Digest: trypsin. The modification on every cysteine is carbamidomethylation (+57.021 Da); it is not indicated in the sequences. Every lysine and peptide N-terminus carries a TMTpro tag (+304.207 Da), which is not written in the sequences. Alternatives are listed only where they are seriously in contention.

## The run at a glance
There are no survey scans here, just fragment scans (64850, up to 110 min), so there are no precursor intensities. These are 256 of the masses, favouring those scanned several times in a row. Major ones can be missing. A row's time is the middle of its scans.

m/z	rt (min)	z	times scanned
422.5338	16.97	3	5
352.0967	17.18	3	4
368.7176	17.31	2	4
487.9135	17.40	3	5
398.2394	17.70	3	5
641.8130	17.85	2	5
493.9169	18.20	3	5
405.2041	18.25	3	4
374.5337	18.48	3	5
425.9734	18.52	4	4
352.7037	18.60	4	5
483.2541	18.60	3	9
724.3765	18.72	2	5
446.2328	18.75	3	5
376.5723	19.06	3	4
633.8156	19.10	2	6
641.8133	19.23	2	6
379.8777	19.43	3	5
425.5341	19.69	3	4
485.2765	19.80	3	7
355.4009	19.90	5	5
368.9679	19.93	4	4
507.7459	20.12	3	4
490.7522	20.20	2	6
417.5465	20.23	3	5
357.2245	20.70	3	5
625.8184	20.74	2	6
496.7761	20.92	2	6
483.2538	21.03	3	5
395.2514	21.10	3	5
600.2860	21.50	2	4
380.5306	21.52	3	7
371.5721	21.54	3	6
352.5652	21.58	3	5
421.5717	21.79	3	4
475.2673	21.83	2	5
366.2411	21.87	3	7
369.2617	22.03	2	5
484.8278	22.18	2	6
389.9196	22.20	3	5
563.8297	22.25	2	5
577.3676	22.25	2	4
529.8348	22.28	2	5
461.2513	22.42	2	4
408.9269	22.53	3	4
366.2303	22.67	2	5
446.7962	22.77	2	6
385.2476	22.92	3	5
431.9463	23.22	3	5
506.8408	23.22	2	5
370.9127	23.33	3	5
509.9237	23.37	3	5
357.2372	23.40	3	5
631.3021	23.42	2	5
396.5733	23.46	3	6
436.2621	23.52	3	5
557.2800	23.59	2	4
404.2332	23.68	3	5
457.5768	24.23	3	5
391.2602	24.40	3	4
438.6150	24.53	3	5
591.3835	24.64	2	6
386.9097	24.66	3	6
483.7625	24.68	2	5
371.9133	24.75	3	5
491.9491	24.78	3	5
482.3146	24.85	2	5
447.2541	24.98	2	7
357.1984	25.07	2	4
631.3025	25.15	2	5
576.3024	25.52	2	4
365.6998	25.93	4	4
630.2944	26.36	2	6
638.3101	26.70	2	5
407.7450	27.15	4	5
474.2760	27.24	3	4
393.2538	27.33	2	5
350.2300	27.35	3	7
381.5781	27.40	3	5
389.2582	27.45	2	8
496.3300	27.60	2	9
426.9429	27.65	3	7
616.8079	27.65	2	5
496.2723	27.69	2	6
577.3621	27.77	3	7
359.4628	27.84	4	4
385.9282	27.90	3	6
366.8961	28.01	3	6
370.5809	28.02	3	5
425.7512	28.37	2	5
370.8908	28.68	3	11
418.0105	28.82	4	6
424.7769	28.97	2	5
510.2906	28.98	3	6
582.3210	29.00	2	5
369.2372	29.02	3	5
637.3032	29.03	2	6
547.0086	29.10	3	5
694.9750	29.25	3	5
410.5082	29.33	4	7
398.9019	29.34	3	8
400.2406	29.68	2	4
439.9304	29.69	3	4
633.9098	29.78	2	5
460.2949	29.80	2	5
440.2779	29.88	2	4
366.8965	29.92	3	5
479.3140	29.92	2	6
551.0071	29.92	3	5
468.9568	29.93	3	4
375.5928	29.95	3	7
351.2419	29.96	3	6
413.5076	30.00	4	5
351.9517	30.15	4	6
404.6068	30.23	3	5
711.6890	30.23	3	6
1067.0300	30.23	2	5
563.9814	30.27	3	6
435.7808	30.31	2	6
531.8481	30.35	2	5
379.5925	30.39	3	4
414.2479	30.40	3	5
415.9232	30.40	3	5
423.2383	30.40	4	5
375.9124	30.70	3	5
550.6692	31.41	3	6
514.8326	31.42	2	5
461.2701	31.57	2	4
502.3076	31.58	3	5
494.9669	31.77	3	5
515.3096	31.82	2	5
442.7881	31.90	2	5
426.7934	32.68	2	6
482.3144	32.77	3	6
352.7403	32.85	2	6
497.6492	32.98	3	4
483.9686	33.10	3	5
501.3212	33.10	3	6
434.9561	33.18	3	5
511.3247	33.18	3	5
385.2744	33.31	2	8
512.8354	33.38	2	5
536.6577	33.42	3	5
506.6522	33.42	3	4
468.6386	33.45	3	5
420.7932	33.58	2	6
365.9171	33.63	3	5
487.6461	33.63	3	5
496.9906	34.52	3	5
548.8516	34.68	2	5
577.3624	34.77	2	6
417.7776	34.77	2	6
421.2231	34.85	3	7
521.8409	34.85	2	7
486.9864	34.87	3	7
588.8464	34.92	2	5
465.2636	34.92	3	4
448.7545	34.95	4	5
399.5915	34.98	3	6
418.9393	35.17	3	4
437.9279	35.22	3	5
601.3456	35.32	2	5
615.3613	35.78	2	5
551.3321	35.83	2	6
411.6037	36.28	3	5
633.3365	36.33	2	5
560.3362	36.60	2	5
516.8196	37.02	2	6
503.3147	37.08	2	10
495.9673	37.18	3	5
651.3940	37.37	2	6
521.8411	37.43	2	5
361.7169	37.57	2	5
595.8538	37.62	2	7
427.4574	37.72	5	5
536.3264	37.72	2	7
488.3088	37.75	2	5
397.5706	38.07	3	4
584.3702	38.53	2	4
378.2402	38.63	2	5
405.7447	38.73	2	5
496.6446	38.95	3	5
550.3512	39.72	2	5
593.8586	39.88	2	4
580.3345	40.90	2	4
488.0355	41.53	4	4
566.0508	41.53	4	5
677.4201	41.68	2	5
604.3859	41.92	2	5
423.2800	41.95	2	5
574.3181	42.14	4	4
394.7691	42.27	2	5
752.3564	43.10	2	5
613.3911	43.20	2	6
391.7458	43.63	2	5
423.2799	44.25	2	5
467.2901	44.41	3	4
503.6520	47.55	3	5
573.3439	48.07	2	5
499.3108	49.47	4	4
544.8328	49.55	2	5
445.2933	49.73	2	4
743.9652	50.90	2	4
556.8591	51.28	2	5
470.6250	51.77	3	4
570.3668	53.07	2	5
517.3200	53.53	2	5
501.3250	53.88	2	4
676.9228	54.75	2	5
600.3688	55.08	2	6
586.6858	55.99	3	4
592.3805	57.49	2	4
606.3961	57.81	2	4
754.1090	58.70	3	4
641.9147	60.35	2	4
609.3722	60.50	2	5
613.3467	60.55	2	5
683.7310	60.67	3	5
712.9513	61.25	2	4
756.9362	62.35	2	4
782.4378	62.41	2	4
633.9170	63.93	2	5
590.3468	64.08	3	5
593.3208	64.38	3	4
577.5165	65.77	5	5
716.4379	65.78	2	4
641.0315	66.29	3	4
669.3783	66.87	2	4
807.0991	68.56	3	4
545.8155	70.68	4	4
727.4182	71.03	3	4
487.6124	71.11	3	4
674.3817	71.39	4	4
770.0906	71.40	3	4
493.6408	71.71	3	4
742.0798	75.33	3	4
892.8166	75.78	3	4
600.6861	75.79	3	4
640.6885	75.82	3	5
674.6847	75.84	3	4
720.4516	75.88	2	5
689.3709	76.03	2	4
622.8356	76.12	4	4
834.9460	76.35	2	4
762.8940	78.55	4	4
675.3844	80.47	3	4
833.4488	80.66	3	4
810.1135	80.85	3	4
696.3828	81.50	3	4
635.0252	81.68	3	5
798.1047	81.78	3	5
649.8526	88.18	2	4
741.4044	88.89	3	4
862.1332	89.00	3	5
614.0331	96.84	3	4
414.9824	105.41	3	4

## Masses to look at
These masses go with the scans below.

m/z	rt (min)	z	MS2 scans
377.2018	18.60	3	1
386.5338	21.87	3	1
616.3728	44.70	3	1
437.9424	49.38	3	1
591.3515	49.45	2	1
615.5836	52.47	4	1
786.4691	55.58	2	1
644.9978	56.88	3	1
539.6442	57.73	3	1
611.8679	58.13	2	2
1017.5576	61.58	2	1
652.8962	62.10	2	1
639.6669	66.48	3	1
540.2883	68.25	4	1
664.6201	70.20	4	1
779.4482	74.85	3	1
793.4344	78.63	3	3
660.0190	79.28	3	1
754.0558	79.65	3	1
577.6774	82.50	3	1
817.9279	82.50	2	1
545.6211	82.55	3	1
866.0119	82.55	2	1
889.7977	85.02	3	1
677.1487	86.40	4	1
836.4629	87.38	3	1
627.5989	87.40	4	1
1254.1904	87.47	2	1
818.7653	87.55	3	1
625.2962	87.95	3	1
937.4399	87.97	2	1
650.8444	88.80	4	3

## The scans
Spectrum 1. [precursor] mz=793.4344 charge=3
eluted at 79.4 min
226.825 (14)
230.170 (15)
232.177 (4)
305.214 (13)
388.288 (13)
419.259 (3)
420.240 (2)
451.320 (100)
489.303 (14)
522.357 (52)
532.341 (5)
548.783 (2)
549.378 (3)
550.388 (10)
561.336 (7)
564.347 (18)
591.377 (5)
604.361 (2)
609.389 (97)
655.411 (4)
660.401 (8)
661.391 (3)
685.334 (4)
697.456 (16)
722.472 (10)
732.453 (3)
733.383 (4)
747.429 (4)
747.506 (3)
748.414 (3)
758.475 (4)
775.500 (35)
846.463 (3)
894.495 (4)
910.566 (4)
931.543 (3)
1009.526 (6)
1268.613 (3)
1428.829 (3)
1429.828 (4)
Sequence: NIQSFN(deam)SGDTVNVFVK, 0.98
Assignments:
451.320	y1
550.388	y2
697.456	y3
910.566	y5
419.259	b1
532.341	b2
660.401	b3
747.429	b4
894.495	b5
1009.526	b6
1268.613	b9
305.214	whole tag

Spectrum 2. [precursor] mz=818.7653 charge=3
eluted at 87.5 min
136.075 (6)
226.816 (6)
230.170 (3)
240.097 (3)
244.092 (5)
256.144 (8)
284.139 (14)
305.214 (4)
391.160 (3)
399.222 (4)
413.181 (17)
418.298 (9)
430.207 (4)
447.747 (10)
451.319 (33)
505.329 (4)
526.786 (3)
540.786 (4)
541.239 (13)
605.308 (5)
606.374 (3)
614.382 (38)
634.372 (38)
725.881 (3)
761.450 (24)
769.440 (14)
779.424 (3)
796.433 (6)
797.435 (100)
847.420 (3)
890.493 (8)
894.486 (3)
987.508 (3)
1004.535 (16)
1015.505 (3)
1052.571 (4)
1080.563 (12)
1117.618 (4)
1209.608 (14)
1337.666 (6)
Sequence: LSEYPWEQINEFYK, 0.99
Assignments:
451.319	y1
614.382	y2
761.450	y3
890.493	y4
1004.535	y5
1117.618	y6
418.298	b1
505.329	b2
634.372	b3
797.435	b4
894.486	b5
1080.563	b6
1209.608	b7
1337.666	b8
987.508	y5-NH3
779.424	b4-H2O
606.374	a3
769.440	a4
1052.571	a6
244.092	internal NE
256.144	internal PW-CO
284.139	internal PW
391.160	internal NEF
413.181	internal PWE
541.239	internal PWEQ
136.075	imm(Y)
305.214	whole tag

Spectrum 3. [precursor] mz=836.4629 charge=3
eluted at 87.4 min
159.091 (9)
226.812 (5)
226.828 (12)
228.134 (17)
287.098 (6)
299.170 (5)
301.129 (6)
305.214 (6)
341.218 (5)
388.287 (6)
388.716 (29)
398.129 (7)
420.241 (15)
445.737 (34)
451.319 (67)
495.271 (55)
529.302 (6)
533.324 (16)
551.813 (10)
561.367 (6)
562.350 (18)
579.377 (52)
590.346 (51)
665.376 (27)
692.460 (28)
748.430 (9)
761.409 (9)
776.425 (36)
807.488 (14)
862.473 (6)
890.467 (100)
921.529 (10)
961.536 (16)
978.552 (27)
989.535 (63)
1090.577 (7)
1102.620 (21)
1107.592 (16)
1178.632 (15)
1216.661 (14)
Sequence: DLGWNVINLAEGNDLQK, 0.99
Assignments:
451.319	y1
579.377	y2
692.460	y3
807.488	y4
921.529	y5
978.552	y6
1107.592	y7
1178.632	y8
420.241	b1
533.324	b2
590.346	b3
776.425	b4
890.467	b5
989.535	b6
1102.620	b7
1216.661	b8
561.367	y2-H2O
1090.577	y7-NH3
562.350	a3
748.430	a4
862.473	a5
961.536	a6
228.134	internal IN
287.098	internal GND
299.170	internal NLA
301.129	internal WN
341.218	internal INL
159.091	imm(W)
305.214	whole tag

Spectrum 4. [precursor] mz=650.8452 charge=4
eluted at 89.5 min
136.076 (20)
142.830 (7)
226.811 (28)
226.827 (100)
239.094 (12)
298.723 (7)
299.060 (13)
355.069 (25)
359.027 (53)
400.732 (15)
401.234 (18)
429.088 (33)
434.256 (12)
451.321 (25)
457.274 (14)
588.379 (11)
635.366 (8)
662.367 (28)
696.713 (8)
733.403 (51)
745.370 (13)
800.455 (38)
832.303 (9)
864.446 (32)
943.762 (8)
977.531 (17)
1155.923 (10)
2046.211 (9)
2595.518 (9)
Sequence: EIDAMLYSSLMELPDHK, 0.99
Assignments:
451.321	y1
588.379	y2
800.455	y4
400.732	y4++
457.274	y5++
434.256	b1
662.367	b3
733.403	b4
864.446	b5
977.531	b6
136.076	imm(Y)

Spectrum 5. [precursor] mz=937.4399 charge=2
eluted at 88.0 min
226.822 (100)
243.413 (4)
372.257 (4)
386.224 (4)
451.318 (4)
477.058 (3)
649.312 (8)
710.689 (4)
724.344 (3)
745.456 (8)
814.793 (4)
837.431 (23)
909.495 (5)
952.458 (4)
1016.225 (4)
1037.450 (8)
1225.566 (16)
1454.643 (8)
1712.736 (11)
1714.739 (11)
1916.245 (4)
Sequence: DNDSWDLLSSMMR, 0.90
Assignments:
724.344	y6
837.431	y7
952.458	y8
1225.566	y10
1454.643	y12
649.312	b3
1037.450	b6

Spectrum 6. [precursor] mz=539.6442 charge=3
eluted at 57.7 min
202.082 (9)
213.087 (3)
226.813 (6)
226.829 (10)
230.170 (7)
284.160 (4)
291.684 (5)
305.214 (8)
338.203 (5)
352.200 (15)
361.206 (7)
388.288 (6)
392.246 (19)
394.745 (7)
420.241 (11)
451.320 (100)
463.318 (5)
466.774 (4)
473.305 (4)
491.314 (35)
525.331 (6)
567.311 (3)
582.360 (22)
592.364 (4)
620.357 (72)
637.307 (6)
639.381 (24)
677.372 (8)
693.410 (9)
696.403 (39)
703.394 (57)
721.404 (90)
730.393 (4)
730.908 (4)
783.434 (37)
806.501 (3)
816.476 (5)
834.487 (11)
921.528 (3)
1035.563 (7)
Sequence: SVETLSGGMK, 0.99
Assignments:
451.320	y1
582.360	y2
291.684	y2++
639.381	y3
696.403	y4
783.434	y5
392.246	b1
491.314	b2
620.357	b3
721.404	b4
834.487	b5
921.528	b6
1035.563	b8
473.305	b2-H2O
703.394	b4-H2O
816.476	b5-H2O
463.318	a2
592.364	a3
693.410	a4
202.082	internal SGG
305.214	whole tag

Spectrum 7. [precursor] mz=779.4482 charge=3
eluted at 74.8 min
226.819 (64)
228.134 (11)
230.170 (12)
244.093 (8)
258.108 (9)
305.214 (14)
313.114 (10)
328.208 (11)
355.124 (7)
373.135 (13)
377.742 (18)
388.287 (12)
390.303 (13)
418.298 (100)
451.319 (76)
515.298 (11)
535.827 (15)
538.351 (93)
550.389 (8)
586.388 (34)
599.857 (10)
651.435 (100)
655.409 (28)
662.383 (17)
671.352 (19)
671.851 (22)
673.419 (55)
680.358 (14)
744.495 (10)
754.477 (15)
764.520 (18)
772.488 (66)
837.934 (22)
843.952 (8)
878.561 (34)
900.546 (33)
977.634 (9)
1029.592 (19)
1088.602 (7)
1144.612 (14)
Sequence: LPASVQEDQSVNILSK, 0.99
Assignments:
451.319	y1
538.351	y2
651.435	y3
764.520	y4
878.561	y5
977.634	y6
418.298	b1
586.388	b3
673.419	b4
772.488	b5
900.546	b6
1029.592	b7
1144.612	b8
655.409	b4-H2O
754.477	b5-H2O
390.303	a1
744.495	a5
228.134	internal VQ
244.093	internal DQ
258.108	internal QE
355.124	internal QED-H2O
373.135	internal QED
305.214	whole tag

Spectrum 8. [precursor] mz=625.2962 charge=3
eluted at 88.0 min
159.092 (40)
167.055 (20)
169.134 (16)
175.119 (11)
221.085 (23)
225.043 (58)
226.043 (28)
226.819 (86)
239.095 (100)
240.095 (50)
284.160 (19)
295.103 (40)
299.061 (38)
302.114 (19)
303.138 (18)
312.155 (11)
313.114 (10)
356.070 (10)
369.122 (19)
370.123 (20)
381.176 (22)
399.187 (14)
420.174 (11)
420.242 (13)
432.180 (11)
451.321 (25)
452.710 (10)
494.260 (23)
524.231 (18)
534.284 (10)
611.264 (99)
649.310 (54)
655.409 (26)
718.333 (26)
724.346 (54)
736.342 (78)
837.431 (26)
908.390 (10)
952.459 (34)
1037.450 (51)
Same neutral mass as scan 5, in a different charge state and at about the same time. Recurring here: scan 5's b3, b6, y6, y7 and y8.
Sequence: DNDSWDLLSSMMR, 0.99
Assignments:
175.119	y1
524.231	y4
611.264	y5
724.346	y6
837.431	y7
952.459	y8
420.242	b1
534.284	b2
649.310	b3
736.342	b4
1037.450	b6
420.174	y3-NH3
718.333	b4-H2O
302.114	internal WD
159.092	imm(W)

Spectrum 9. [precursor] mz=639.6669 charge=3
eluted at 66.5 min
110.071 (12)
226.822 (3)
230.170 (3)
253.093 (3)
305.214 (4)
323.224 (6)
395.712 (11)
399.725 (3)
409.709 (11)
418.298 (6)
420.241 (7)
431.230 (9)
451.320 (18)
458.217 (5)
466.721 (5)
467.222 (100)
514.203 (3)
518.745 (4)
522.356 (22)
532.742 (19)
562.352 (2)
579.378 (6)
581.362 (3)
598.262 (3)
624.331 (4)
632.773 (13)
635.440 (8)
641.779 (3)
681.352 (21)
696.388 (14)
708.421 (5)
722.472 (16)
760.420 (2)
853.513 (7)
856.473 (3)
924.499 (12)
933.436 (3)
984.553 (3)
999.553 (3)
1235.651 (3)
Sequence: DFGGHDMMSLAK, 0.99
Assignments:
451.320	y1
522.356	y2
635.440	y3
722.472	y4
853.513	y5
984.553	y6
420.241	b1
624.331	b3
681.352	b4
409.709	b5++
933.436	b6
467.222	b6++
532.742	b7++
598.262	b8++
641.779	b9++
458.217	b6-H2O++
632.773	b9-H2O++
253.093	internal HD
110.071	imm(H)
305.214	whole tag

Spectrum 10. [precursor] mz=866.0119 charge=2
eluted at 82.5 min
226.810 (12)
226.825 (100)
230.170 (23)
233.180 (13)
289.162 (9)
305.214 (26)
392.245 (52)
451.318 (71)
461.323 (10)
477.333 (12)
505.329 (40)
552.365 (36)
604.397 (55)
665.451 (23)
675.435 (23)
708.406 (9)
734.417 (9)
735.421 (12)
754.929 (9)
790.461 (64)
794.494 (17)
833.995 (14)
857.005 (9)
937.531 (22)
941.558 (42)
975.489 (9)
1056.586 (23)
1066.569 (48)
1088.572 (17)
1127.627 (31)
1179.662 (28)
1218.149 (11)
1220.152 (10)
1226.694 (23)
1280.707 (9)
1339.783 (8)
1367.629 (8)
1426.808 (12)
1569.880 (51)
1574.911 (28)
Sequence: SIVADFELTK, 0.99
Assignments:
451.318	y1
552.365	y2
665.451	y3
794.494	y4
941.558	y5
1056.586	y6
1127.627	y7
1226.694	y8
1339.783	y9
392.245	b1
505.329	b2
604.397	b3
675.435	b4
790.461	b5
937.531	b6
1066.569	b7
1179.662	b8
1280.707	b9
477.333	a2
857.005	precursor-H2O++
305.214	whole tag

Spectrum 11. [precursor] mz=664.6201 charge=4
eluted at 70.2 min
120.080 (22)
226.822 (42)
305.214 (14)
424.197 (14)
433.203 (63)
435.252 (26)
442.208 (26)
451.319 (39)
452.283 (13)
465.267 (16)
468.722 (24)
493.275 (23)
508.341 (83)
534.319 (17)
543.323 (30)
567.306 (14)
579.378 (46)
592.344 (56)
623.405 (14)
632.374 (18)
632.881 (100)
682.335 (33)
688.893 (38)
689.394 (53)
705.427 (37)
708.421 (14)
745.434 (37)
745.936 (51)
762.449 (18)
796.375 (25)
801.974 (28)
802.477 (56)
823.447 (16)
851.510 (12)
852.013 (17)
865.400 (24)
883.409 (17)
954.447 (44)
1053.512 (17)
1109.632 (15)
Sequence: FDDNSAVLINASKEPIGTR, 0.99
Assignments:
543.323	y5
688.893	y10++
745.434	y11++
801.974	y12++
851.510	y13++
452.283	b1
567.306	b2
682.335	b3
796.375	b4
883.409	b5
954.447	b6
1053.512	b7
865.400	b5-H2O
120.080	imm(F)
305.214	whole tag
689.394	y10++ isotope
745.936	y11++ isotope
852.013	y13++ isotope
Further peaks fit a co-eluting peptide: GMVIGTTGFDEAGK, 3+, precursor 664.36. Ions: y1 451.319, b2 493.275, y2 508.341, y3 579.378, b3 592.344, b4 705.427, y4 708.421, b5 762.449, y5 823.447

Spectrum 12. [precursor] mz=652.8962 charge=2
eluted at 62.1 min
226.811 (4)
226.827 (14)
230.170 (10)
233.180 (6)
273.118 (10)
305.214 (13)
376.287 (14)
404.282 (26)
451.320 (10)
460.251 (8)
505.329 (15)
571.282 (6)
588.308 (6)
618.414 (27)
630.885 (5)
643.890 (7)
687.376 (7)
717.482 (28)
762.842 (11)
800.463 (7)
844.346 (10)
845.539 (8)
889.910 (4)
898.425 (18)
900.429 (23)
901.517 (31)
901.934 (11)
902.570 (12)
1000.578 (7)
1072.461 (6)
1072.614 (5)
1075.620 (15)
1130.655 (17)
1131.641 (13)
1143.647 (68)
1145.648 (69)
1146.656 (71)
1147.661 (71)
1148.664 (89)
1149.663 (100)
Sequence: VTLVQGIDR, 0.99
Assignments:
460.251	y4
588.308	y5
687.376	y6
800.463	y7
901.517	y8
404.282	b1
505.329	b2
618.414	b3
717.482	b4
845.539	b5
902.570	b6
273.118	y2-NH3
571.282	y5-NH3
376.287	a1
643.890	precursor-H2O++
305.214	whole tag

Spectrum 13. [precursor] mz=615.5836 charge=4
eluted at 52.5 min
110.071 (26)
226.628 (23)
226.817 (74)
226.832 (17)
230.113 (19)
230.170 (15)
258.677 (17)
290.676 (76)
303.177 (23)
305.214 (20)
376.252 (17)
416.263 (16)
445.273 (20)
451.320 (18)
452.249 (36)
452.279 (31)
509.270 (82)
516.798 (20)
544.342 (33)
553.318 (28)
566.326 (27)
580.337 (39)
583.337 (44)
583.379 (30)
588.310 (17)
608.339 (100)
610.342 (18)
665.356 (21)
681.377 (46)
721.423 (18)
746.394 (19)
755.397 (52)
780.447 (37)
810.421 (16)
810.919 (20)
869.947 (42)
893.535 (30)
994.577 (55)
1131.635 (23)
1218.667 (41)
Sequence: M(ox)GVITQYQSHTLVQHIQR, 0.99
Assignments:
303.177	y2
416.263	y3
553.318	y4
681.377	y5
780.447	y6
893.535	y7
994.577	y8
1131.635	y9
566.326	y9++
1218.667	y10
755.397	y12++
869.947	y14++
452.249	b1
509.270	b2
608.339	b3
721.423	b4
665.356	y11-NH3++
746.394	y12-H2O++
810.421	y13-H2O++
810.919	y13-NH3++
445.273	b2-CH4SO
544.342	b3-CH4SO
230.113	internal TQ
110.071	imm(H)
305.214	whole tag

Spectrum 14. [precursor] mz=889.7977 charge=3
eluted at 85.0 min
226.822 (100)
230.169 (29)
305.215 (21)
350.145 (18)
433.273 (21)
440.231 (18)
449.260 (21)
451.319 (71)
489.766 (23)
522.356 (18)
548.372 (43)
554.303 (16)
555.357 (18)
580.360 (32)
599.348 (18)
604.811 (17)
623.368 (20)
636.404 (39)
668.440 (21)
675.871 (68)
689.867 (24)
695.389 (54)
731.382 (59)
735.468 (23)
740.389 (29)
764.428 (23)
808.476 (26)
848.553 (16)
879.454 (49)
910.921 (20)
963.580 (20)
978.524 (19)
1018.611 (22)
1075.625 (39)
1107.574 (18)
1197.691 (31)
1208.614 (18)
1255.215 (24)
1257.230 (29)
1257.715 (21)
Sequence: MSLQDVETMMPHDLVNAK, 0.99
Assignments:
451.319	y1
522.356	y2
636.404	y3
735.468	y4
848.553	y5
963.580	y6
1197.691	y8
599.348	y8++
764.428	b4
879.454	b5
978.524	b6
1107.574	b7
1208.614	b8
350.145	internal PHD
305.215	whole tag

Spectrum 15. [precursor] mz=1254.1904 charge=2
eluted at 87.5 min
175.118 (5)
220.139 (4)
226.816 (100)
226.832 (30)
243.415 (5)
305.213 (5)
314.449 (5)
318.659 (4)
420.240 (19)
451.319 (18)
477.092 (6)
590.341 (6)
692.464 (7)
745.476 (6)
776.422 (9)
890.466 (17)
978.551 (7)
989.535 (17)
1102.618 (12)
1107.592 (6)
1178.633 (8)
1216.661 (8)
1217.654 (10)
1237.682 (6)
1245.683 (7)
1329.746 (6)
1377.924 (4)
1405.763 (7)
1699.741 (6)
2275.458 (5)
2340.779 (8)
Same neutral mass as scan 3, at another charge and at about the same time. The peaks in common include scan 3's b6, b7, b8, y1, y3, y6, y7 and y8.
Sequence: DLGWNVINLAEGNDLQK, 0.99
Assignments:
451.319	y1
692.464	y3
978.551	y6
1107.592	y7
1178.633	y8
1405.763	y10
420.240	b1
590.341	b3
776.422	b4
890.466	b5
989.535	b6
1102.618	b7
1216.661	b8
1329.746	b9
1245.683	precursor-NH3++
305.213	whole tag
1217.654	b8 isotope

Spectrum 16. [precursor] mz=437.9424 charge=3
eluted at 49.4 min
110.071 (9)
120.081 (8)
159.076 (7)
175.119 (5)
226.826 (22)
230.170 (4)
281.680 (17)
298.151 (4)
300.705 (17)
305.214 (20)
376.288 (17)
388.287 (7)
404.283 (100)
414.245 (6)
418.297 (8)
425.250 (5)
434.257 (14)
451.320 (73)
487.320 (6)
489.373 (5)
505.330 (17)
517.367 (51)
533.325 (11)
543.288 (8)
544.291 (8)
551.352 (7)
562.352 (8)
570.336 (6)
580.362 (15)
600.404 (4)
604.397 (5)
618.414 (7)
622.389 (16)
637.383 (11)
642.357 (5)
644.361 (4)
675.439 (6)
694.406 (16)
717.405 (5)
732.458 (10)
Sequence: VITGGEK, 0.99
Assignments:
451.320	y1
580.362	y2
637.383	y3
694.406	y4
404.283	b1
517.367	b2
618.414	b3
675.439	b4
732.458	b5
562.352	y2-H2O
281.680	y2-H2O++
600.404	b3-H2O
376.288	a1
489.373	a2
159.076	internal TG
305.214	whole tag

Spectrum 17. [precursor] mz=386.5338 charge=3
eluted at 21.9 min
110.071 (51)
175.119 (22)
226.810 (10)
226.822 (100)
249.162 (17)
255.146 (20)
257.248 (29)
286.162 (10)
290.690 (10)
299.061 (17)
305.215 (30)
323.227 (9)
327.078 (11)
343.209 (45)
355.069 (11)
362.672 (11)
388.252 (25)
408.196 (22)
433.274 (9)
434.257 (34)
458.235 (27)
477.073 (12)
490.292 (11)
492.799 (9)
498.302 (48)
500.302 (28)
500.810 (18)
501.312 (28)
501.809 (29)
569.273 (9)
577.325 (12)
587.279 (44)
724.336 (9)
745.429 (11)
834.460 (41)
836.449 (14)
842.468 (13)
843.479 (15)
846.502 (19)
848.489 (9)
Sequence: T(fo)HEDAPR, 0.90
Assignments:
175.119	y1
343.209	y3
458.235	y4
587.279	y5
724.336	y6
362.672	y6++
434.257	b1
286.162	b2++
408.196	b4++
255.146	y2-NH3
569.273	y5-H2O
110.071	imm(H)
305.215	whole tag

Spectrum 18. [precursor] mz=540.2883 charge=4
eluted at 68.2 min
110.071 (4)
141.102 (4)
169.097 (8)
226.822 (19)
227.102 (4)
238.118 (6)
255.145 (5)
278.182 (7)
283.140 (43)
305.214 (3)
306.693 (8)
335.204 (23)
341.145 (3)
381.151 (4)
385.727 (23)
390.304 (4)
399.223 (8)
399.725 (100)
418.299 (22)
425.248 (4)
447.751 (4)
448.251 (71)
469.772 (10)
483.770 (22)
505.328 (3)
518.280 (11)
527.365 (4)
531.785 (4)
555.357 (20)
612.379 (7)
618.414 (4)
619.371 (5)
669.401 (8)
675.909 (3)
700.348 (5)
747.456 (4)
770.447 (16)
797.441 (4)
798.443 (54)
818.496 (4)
Sequence: TVLEALPAASHPMDVM(ox)R, 0.45; alternatively TVLEALPAASHPM(ox)DVMR, 0.45
Same sequence; the site is what is uncertain.
Assignments, taking the likeliest candidate:
505.328	b2
618.414	b3
747.456	b4
818.496	b5
700.348	y6-CH4SO
110.071	imm(H)
305.214	whole tag

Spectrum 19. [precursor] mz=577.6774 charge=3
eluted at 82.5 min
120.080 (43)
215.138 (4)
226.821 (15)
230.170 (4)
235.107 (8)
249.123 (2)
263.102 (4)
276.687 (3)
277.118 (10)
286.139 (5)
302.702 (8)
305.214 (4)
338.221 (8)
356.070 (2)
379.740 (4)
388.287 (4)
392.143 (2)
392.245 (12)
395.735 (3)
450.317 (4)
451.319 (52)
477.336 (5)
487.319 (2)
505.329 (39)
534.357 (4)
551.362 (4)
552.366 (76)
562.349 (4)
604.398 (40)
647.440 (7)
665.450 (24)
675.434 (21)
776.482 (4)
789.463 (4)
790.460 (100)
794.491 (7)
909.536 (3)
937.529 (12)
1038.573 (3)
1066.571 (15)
The same neutral mass as scan 10, in a different charge state and at about the same time. The peaks in common include scan 10's b4, b5, b6, b7, y1, y2, y3 and y4.
Sequence: SIVADFELTK, 0.99
Assignments:
451.319	y1
552.366	y2
276.687	y2++
665.450	y3
794.491	y4
392.245	b1
505.329	b2
604.398	b3
675.434	b4
790.460	b5
937.529	b6
1066.571	b7
534.357	y2-H2O
647.440	y3-H2O
776.482	y4-H2O
1038.573	y6-H2O
487.319	b2-H2O
477.336	a2
909.536	a6
215.138	internal LT
235.107	internal DF-CO
249.123	internal FE-CO
263.102	internal DF
277.118	internal FE
286.139	internal VAD
392.143	internal DFE
120.080	imm(F)
305.214	whole tag

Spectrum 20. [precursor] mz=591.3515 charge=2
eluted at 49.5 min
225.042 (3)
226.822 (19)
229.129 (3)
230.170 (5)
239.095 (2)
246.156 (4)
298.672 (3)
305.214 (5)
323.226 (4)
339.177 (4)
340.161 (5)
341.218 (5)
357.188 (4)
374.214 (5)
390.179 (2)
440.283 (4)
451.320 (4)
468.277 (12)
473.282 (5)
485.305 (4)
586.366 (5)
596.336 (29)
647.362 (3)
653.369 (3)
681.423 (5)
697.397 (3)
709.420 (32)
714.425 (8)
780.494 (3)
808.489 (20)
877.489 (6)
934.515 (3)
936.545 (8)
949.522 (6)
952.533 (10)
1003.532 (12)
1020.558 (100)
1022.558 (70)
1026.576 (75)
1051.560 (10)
Sequence: YQLVQAR, 0.99
Assignments:
246.156	y2
374.214	y3
473.282	y4
586.366	y5
714.425	y6
468.277	b1
596.336	b2
709.420	b3
808.489	b4
936.545	b5
229.129	y2-NH3
357.188	y3-NH3
697.397	y6-NH3
440.283	a1
681.423	a3
780.494	a4
341.218	internal QLV
305.214	whole tag

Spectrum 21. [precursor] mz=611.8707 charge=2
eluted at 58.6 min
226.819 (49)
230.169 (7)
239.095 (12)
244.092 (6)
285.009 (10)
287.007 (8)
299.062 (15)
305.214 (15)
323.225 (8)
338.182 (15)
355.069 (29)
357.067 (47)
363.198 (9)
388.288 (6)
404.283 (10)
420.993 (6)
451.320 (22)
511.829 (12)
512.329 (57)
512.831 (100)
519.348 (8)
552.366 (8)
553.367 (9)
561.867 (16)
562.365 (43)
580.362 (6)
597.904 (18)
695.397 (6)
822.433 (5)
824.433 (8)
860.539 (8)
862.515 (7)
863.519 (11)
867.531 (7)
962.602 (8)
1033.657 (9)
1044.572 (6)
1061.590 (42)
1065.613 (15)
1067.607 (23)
Sequence: LTIVESTR, 0.90
Assignments:
363.198	y3
519.348	b2
860.539	b5
305.214	whole tag

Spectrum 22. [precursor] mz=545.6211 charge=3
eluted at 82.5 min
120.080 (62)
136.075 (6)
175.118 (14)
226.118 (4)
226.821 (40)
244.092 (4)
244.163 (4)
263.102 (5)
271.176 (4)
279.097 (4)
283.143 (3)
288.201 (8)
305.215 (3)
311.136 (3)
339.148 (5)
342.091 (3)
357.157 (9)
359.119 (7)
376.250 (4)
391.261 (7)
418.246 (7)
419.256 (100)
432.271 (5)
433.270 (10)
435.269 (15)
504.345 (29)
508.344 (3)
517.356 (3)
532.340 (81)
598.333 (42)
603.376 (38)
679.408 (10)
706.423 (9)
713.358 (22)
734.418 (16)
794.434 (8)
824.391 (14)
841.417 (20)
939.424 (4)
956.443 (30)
Sequence: NIFDQDYFIR, 0.99
Assignments:
175.118	y1
288.201	y2
435.269	y3
598.333	y4
713.358	y5
841.417	y6
956.443	y7
419.256	b1
532.340	b2
679.408	b3
794.434	b4
271.176	y2-NH3
418.246	y3-NH3
824.391	y6-NH3
939.424	y7-NH3
391.261	a1
504.345	a2
244.092	internal DQ
263.102	internal FD
279.097	internal DY
283.143	internal YF-CO
311.136	internal YF
359.119	internal DQD
120.080	imm(F)
136.075	imm(Y)
305.215	whole tag

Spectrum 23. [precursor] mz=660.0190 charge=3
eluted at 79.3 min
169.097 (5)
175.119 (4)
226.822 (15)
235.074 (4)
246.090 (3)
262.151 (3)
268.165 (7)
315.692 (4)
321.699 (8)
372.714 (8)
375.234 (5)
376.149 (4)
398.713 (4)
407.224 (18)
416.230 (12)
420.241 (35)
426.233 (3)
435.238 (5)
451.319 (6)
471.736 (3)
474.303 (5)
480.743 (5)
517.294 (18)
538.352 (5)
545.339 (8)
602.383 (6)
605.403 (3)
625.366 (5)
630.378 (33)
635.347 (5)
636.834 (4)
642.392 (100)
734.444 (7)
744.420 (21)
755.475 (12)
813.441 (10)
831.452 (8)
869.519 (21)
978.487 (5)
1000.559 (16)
Sequence: DPLNSM(ox)MNIPAVLSR, 0.98
Assignments:
175.119	y1
262.151	y2
375.234	y3
474.303	y4
545.339	y5
642.392	y6
321.699	y6++
755.475	y7
869.519	y8
1000.559	y9
420.241	b1
517.294	b2
630.378	b3
744.420	b4
831.452	b5
978.487	b6
625.366	y6-NH3
813.441	b5-H2O
602.383	a3
169.097	internal PA
235.074	internal SM(ox)
246.090	internal MN
268.165	internal PAV

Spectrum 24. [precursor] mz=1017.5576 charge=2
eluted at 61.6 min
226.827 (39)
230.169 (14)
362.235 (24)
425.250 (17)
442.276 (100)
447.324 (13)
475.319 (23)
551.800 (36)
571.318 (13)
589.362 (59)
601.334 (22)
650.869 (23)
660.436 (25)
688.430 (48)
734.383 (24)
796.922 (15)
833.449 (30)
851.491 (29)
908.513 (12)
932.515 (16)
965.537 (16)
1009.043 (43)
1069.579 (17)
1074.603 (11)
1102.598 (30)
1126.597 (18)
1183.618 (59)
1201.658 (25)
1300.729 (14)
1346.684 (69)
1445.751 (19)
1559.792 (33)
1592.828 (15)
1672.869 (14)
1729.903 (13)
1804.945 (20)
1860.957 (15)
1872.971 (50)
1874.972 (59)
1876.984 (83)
Sequence: GLNVYGGHVVYEPVAR, 0.99
Assignments:
442.276	y4
571.318	y5
734.383	y6
833.449	y7
932.515	y8
1069.579	y9
1126.597	y10
1183.618	y11
1346.684	y12
1445.751	y13
1559.792	y14
1672.869	y15
362.235	b1
475.319	b2
589.362	b3
688.430	b4
851.491	b5
908.513	b6
965.537	b7
1102.598	b8
551.800	b8++
1201.658	b9
601.334	b9++
1300.729	b10
650.869	b10++
1592.828	b12
796.922	b12++
425.250	y4-NH3
447.324	a2
660.436	a4
1074.603	a8
1009.043	precursor-NH3++

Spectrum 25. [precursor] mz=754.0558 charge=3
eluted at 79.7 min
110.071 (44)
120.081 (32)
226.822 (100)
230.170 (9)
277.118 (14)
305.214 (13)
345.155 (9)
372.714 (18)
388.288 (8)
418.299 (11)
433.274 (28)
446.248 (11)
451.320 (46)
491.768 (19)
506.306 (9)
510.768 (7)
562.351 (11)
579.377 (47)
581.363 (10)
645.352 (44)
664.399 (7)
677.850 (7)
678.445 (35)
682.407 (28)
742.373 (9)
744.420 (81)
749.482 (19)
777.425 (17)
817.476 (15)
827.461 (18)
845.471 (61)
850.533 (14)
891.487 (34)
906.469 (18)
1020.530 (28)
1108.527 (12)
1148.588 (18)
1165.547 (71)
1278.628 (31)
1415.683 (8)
Sequence: LYTYHLGSDEAAEALFR, 0.99
Assignments:
506.306	y4
777.425	y7
906.469	y8
1108.527	y10
1165.547	y11
1278.628	y12
1415.683	y13
418.299	b1
581.363	b2
682.407	b3
845.471	b4
491.768	b5++
677.850	b9++
742.373	b10++
664.399	b3-H2O
827.461	b4-H2O
817.476	a4
110.071	imm(H)
120.081	imm(F)
305.214	whole tag
Further peaks fit a co-eluting peptide: GAPDVFEQFNTAVQK, 3+, precursor 753.75. Ions: b2 433.274, y1 451.320, y2 579.377, b4 645.352, y3 678.445, b5 744.420, y4 749.482, y5 850.533, b6 891.487, b7 1020.530, b8 1148.588

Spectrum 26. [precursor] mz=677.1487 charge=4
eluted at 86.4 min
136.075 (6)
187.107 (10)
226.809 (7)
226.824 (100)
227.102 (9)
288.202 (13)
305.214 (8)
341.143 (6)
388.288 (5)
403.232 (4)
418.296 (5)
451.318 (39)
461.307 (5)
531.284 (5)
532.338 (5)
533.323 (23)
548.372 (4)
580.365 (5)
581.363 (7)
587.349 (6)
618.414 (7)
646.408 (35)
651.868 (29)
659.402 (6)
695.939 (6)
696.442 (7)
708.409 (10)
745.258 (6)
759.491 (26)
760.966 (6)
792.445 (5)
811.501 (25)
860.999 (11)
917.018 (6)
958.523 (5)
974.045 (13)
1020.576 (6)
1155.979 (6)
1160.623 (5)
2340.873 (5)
Sequence: VELLPENSEFKPIVVDLR, 0.90
Assignments:
288.202	y2
403.232	y3
811.501	y7
695.939	y9++
860.999	y12++
974.045	y14++
533.323	b2
646.408	b3
759.491	b4
696.442	y6-H2O
618.414	a3
341.143	internal PEN
305.214	whole tag

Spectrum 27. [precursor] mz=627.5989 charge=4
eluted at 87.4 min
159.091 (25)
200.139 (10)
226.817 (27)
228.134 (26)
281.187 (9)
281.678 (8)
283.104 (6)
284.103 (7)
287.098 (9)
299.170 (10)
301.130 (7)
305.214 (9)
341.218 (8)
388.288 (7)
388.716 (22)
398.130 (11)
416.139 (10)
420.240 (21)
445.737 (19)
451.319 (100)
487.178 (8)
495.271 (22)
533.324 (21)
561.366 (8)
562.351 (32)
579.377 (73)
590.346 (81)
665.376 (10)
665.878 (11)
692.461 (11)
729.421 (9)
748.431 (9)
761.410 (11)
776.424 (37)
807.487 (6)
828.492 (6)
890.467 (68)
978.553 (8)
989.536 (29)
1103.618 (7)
The same neutral mass as scan 15, in a different charge state and at about the same time. The peaks in common include scan 15's b1, b3, b4, b5, b6, y1, y3 and y6.
Sequence: DLGWNVINLAEGNDLQK, 0.99
Assignments:
451.319	y1
579.377	y2
692.461	y3
807.487	y4
978.553	y6
420.240	b1
533.324	b2
590.346	b3
776.424	b4
890.467	b5
989.536	b6
561.366	y2-H2O
281.678	y2-NH3++
562.351	a3
748.431	a4
200.139	internal IN-CO
228.134	internal IN
287.098	internal GND
299.170	internal NLA
301.130	internal WN
341.218	internal INL
416.139	internal EGND
159.091	imm(W)
305.214	whole tag

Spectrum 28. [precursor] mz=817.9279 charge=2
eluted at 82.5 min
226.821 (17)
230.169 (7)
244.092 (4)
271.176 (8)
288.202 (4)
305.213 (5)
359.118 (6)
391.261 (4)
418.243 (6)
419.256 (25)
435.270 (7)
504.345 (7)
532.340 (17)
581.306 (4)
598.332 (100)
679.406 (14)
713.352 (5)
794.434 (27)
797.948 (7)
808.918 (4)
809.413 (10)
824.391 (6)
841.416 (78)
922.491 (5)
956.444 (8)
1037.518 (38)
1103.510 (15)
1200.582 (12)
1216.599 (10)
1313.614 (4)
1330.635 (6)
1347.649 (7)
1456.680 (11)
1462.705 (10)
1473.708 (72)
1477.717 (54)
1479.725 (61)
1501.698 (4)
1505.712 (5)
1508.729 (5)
Same neutral mass as scan 22, in a different charge state and at about the same time. Shared peaks include scan 22's b3, b4, y2, y3, y4, y5, y6 and y7.
Sequence: NIFDQDYFIR, 0.99
Assignments:
288.202	y2
435.270	y3
598.332	y4
713.352	y5
841.416	y6
956.444	y7
1103.510	y8
1216.599	y9
419.256	b1
532.340	b2
679.406	b3
794.434	b4
922.491	b5
1037.518	b6
1200.582	b7
1347.649	b8
271.176	y2-NH3
418.243	y3-NH3
581.306	y4-NH3
824.391	y6-NH3
391.261	a1
504.345	a2
808.918	precursor-H2O++
809.413	precursor-NH3++
244.092	internal DQ
359.118	internal DQD
305.213	whole tag

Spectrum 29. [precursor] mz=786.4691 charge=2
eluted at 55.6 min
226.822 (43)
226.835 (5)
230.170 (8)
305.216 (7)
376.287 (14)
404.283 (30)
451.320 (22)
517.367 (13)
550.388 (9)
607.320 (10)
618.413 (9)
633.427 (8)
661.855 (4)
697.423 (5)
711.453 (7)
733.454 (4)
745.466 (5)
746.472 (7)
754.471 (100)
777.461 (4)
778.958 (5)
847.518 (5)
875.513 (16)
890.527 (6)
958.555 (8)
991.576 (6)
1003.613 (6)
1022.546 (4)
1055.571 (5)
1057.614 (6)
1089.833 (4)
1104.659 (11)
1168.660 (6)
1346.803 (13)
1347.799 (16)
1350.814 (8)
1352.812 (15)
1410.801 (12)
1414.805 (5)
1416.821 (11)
Sequence: VLTQEM(ox)VK, 0.99
Assignments:
451.320	y1
550.388	y2
697.423	y3
1055.571	y6
1168.660	y7
404.283	b1
517.367	b2
618.413	b3
746.472	b4
875.513	b5
1022.546	b6
633.427	y3-CH4SO
890.527	y5-CH4SO
991.576	y6-CH4SO
1104.659	y7-CH4SO
958.555	b6-CH4SO
1057.614	b7-CH4SO
376.287	a1
847.518	a5
754.471	precursor-CH4SO++
777.461	precursor-H2O++
305.216	whole tag

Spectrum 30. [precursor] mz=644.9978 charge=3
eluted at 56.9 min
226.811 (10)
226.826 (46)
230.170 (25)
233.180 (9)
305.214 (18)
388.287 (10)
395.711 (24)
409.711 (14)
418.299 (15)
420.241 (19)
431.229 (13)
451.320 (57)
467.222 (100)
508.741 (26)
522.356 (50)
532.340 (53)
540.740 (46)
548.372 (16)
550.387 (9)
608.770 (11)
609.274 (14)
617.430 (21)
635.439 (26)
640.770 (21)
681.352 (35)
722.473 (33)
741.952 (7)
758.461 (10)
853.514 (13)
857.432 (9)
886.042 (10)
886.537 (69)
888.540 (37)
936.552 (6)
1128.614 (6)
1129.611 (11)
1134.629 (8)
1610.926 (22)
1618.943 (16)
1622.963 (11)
Against scan 9, the neutral mass is about 15.99 Da heavier. Shared peaks include scan 9's b4, b5++, b6++, y1, y2, y3, y4 and y5. Moved by the same mass, divided by the ion's charge: scan 9's b7++ to 540.740.
Sequence: DFGGHDM(ox)MSLAK, 0.99
Assignments:
451.320	y1
522.356	y2
635.439	y3
722.473	y4
853.514	y5
420.241	b1
681.352	b4
409.711	b5++
467.222	b6++
540.740	b7++
617.430	y3-H2O
936.552	y6-CH4SO
640.770	b9-H2O++
305.214	whole tag

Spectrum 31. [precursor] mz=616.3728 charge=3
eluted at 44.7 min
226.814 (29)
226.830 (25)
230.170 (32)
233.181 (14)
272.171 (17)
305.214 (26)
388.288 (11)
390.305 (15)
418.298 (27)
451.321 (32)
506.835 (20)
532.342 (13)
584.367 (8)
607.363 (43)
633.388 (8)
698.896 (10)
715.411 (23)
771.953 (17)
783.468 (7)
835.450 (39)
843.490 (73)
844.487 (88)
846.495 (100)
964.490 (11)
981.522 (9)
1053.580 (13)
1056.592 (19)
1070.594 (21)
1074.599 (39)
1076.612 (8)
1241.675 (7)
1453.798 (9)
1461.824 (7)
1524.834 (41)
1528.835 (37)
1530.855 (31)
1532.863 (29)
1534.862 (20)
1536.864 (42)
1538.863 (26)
Sequence: LNTSDEKK, 0.99
Assignments:
451.321	y1
506.835	y3++
715.411	y7++
418.298	b1
532.342	b2
633.388	b3
835.450	b5
964.490	b6
698.896	b7++
390.305	a1
305.214	whole tag

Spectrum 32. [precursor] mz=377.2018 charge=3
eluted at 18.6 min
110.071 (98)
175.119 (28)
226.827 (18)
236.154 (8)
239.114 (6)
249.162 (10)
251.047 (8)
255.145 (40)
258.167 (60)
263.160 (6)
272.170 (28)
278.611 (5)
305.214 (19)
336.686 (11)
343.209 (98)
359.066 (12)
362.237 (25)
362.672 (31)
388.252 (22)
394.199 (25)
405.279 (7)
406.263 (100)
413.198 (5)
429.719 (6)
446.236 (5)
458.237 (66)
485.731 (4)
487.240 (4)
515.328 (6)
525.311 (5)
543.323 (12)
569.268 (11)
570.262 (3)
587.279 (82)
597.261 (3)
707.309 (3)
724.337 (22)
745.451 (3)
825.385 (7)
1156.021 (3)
Against scan 17, the neutral mass is about 28.00 Da lighter. Shared peaks include scan 17's y1, y3, y4, y5, y6 and y6++. Shifted by that mass, divided by the ion's charge: scan 17's b1 to 406.263, b4++ to 394.199.
Sequence: THEDAPR, 0.99
Assignments:
175.119	y1
272.170	y2
343.209	y3
458.237	y4
587.279	y5
724.337	y6
362.672	y6++
406.263	b1
543.323	b2
336.686	b3++
394.199	b4++
429.719	b5++
255.145	y2-NH3
569.268	y5-H2O
707.309	y6-NH3
525.311	b2-H2O
263.160	b2-H2O++
515.328	a2
110.071	imm(H)
305.214	whole tag

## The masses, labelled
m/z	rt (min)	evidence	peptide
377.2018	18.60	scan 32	THEDAPR
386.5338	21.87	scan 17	T(fo)HEDAPR
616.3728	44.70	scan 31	LNTSDEKK
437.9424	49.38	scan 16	VITGGEK
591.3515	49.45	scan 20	YQLVQAR
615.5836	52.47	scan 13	M(ox)GVITQYQSHTLVQHIQR
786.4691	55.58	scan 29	VLTQEM(ox)VK
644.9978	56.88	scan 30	DFGGHDM(ox)MSLAK
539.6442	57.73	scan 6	SVETLSGGMK
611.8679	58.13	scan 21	LTIVESTR
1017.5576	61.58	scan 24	GLNVYGGHVVYEPVAR
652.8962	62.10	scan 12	VTLVQGIDR
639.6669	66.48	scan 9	DFGGHDMMSLAK
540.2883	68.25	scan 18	TVLEALPAASHPMDVM(ox)R (site uncertain)
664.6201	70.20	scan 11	FDDNSAVLINASKEPIGTR
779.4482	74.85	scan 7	LPASVQEDQSVNILSK
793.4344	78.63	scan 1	NIQSFN(deam)SGDTVNVFVK
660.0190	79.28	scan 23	DPLNSM(ox)MNIPAVLSR
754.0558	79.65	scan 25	LYTYHLGSDEAAEALFR
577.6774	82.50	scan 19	SIVADFELTK
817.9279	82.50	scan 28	NIFDQDYFIR
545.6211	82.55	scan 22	NIFDQDYFIR
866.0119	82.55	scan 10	SIVADFELTK
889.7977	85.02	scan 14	MSLQDVETMMPHDLVNAK
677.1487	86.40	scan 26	VELLPENSEFKPIVVDLR
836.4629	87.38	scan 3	DLGWNVINLAEGNDLQK
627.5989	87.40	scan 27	DLGWNVINLAEGNDLQK
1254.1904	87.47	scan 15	DLGWNVINLAEGNDLQK
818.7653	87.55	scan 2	LSEYPWEQINEFYK
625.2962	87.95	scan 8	DNDSWDLLSSMMR
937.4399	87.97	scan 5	DNDSWDLLSSMMR
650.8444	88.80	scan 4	EIDAMLYSSLMELPDHK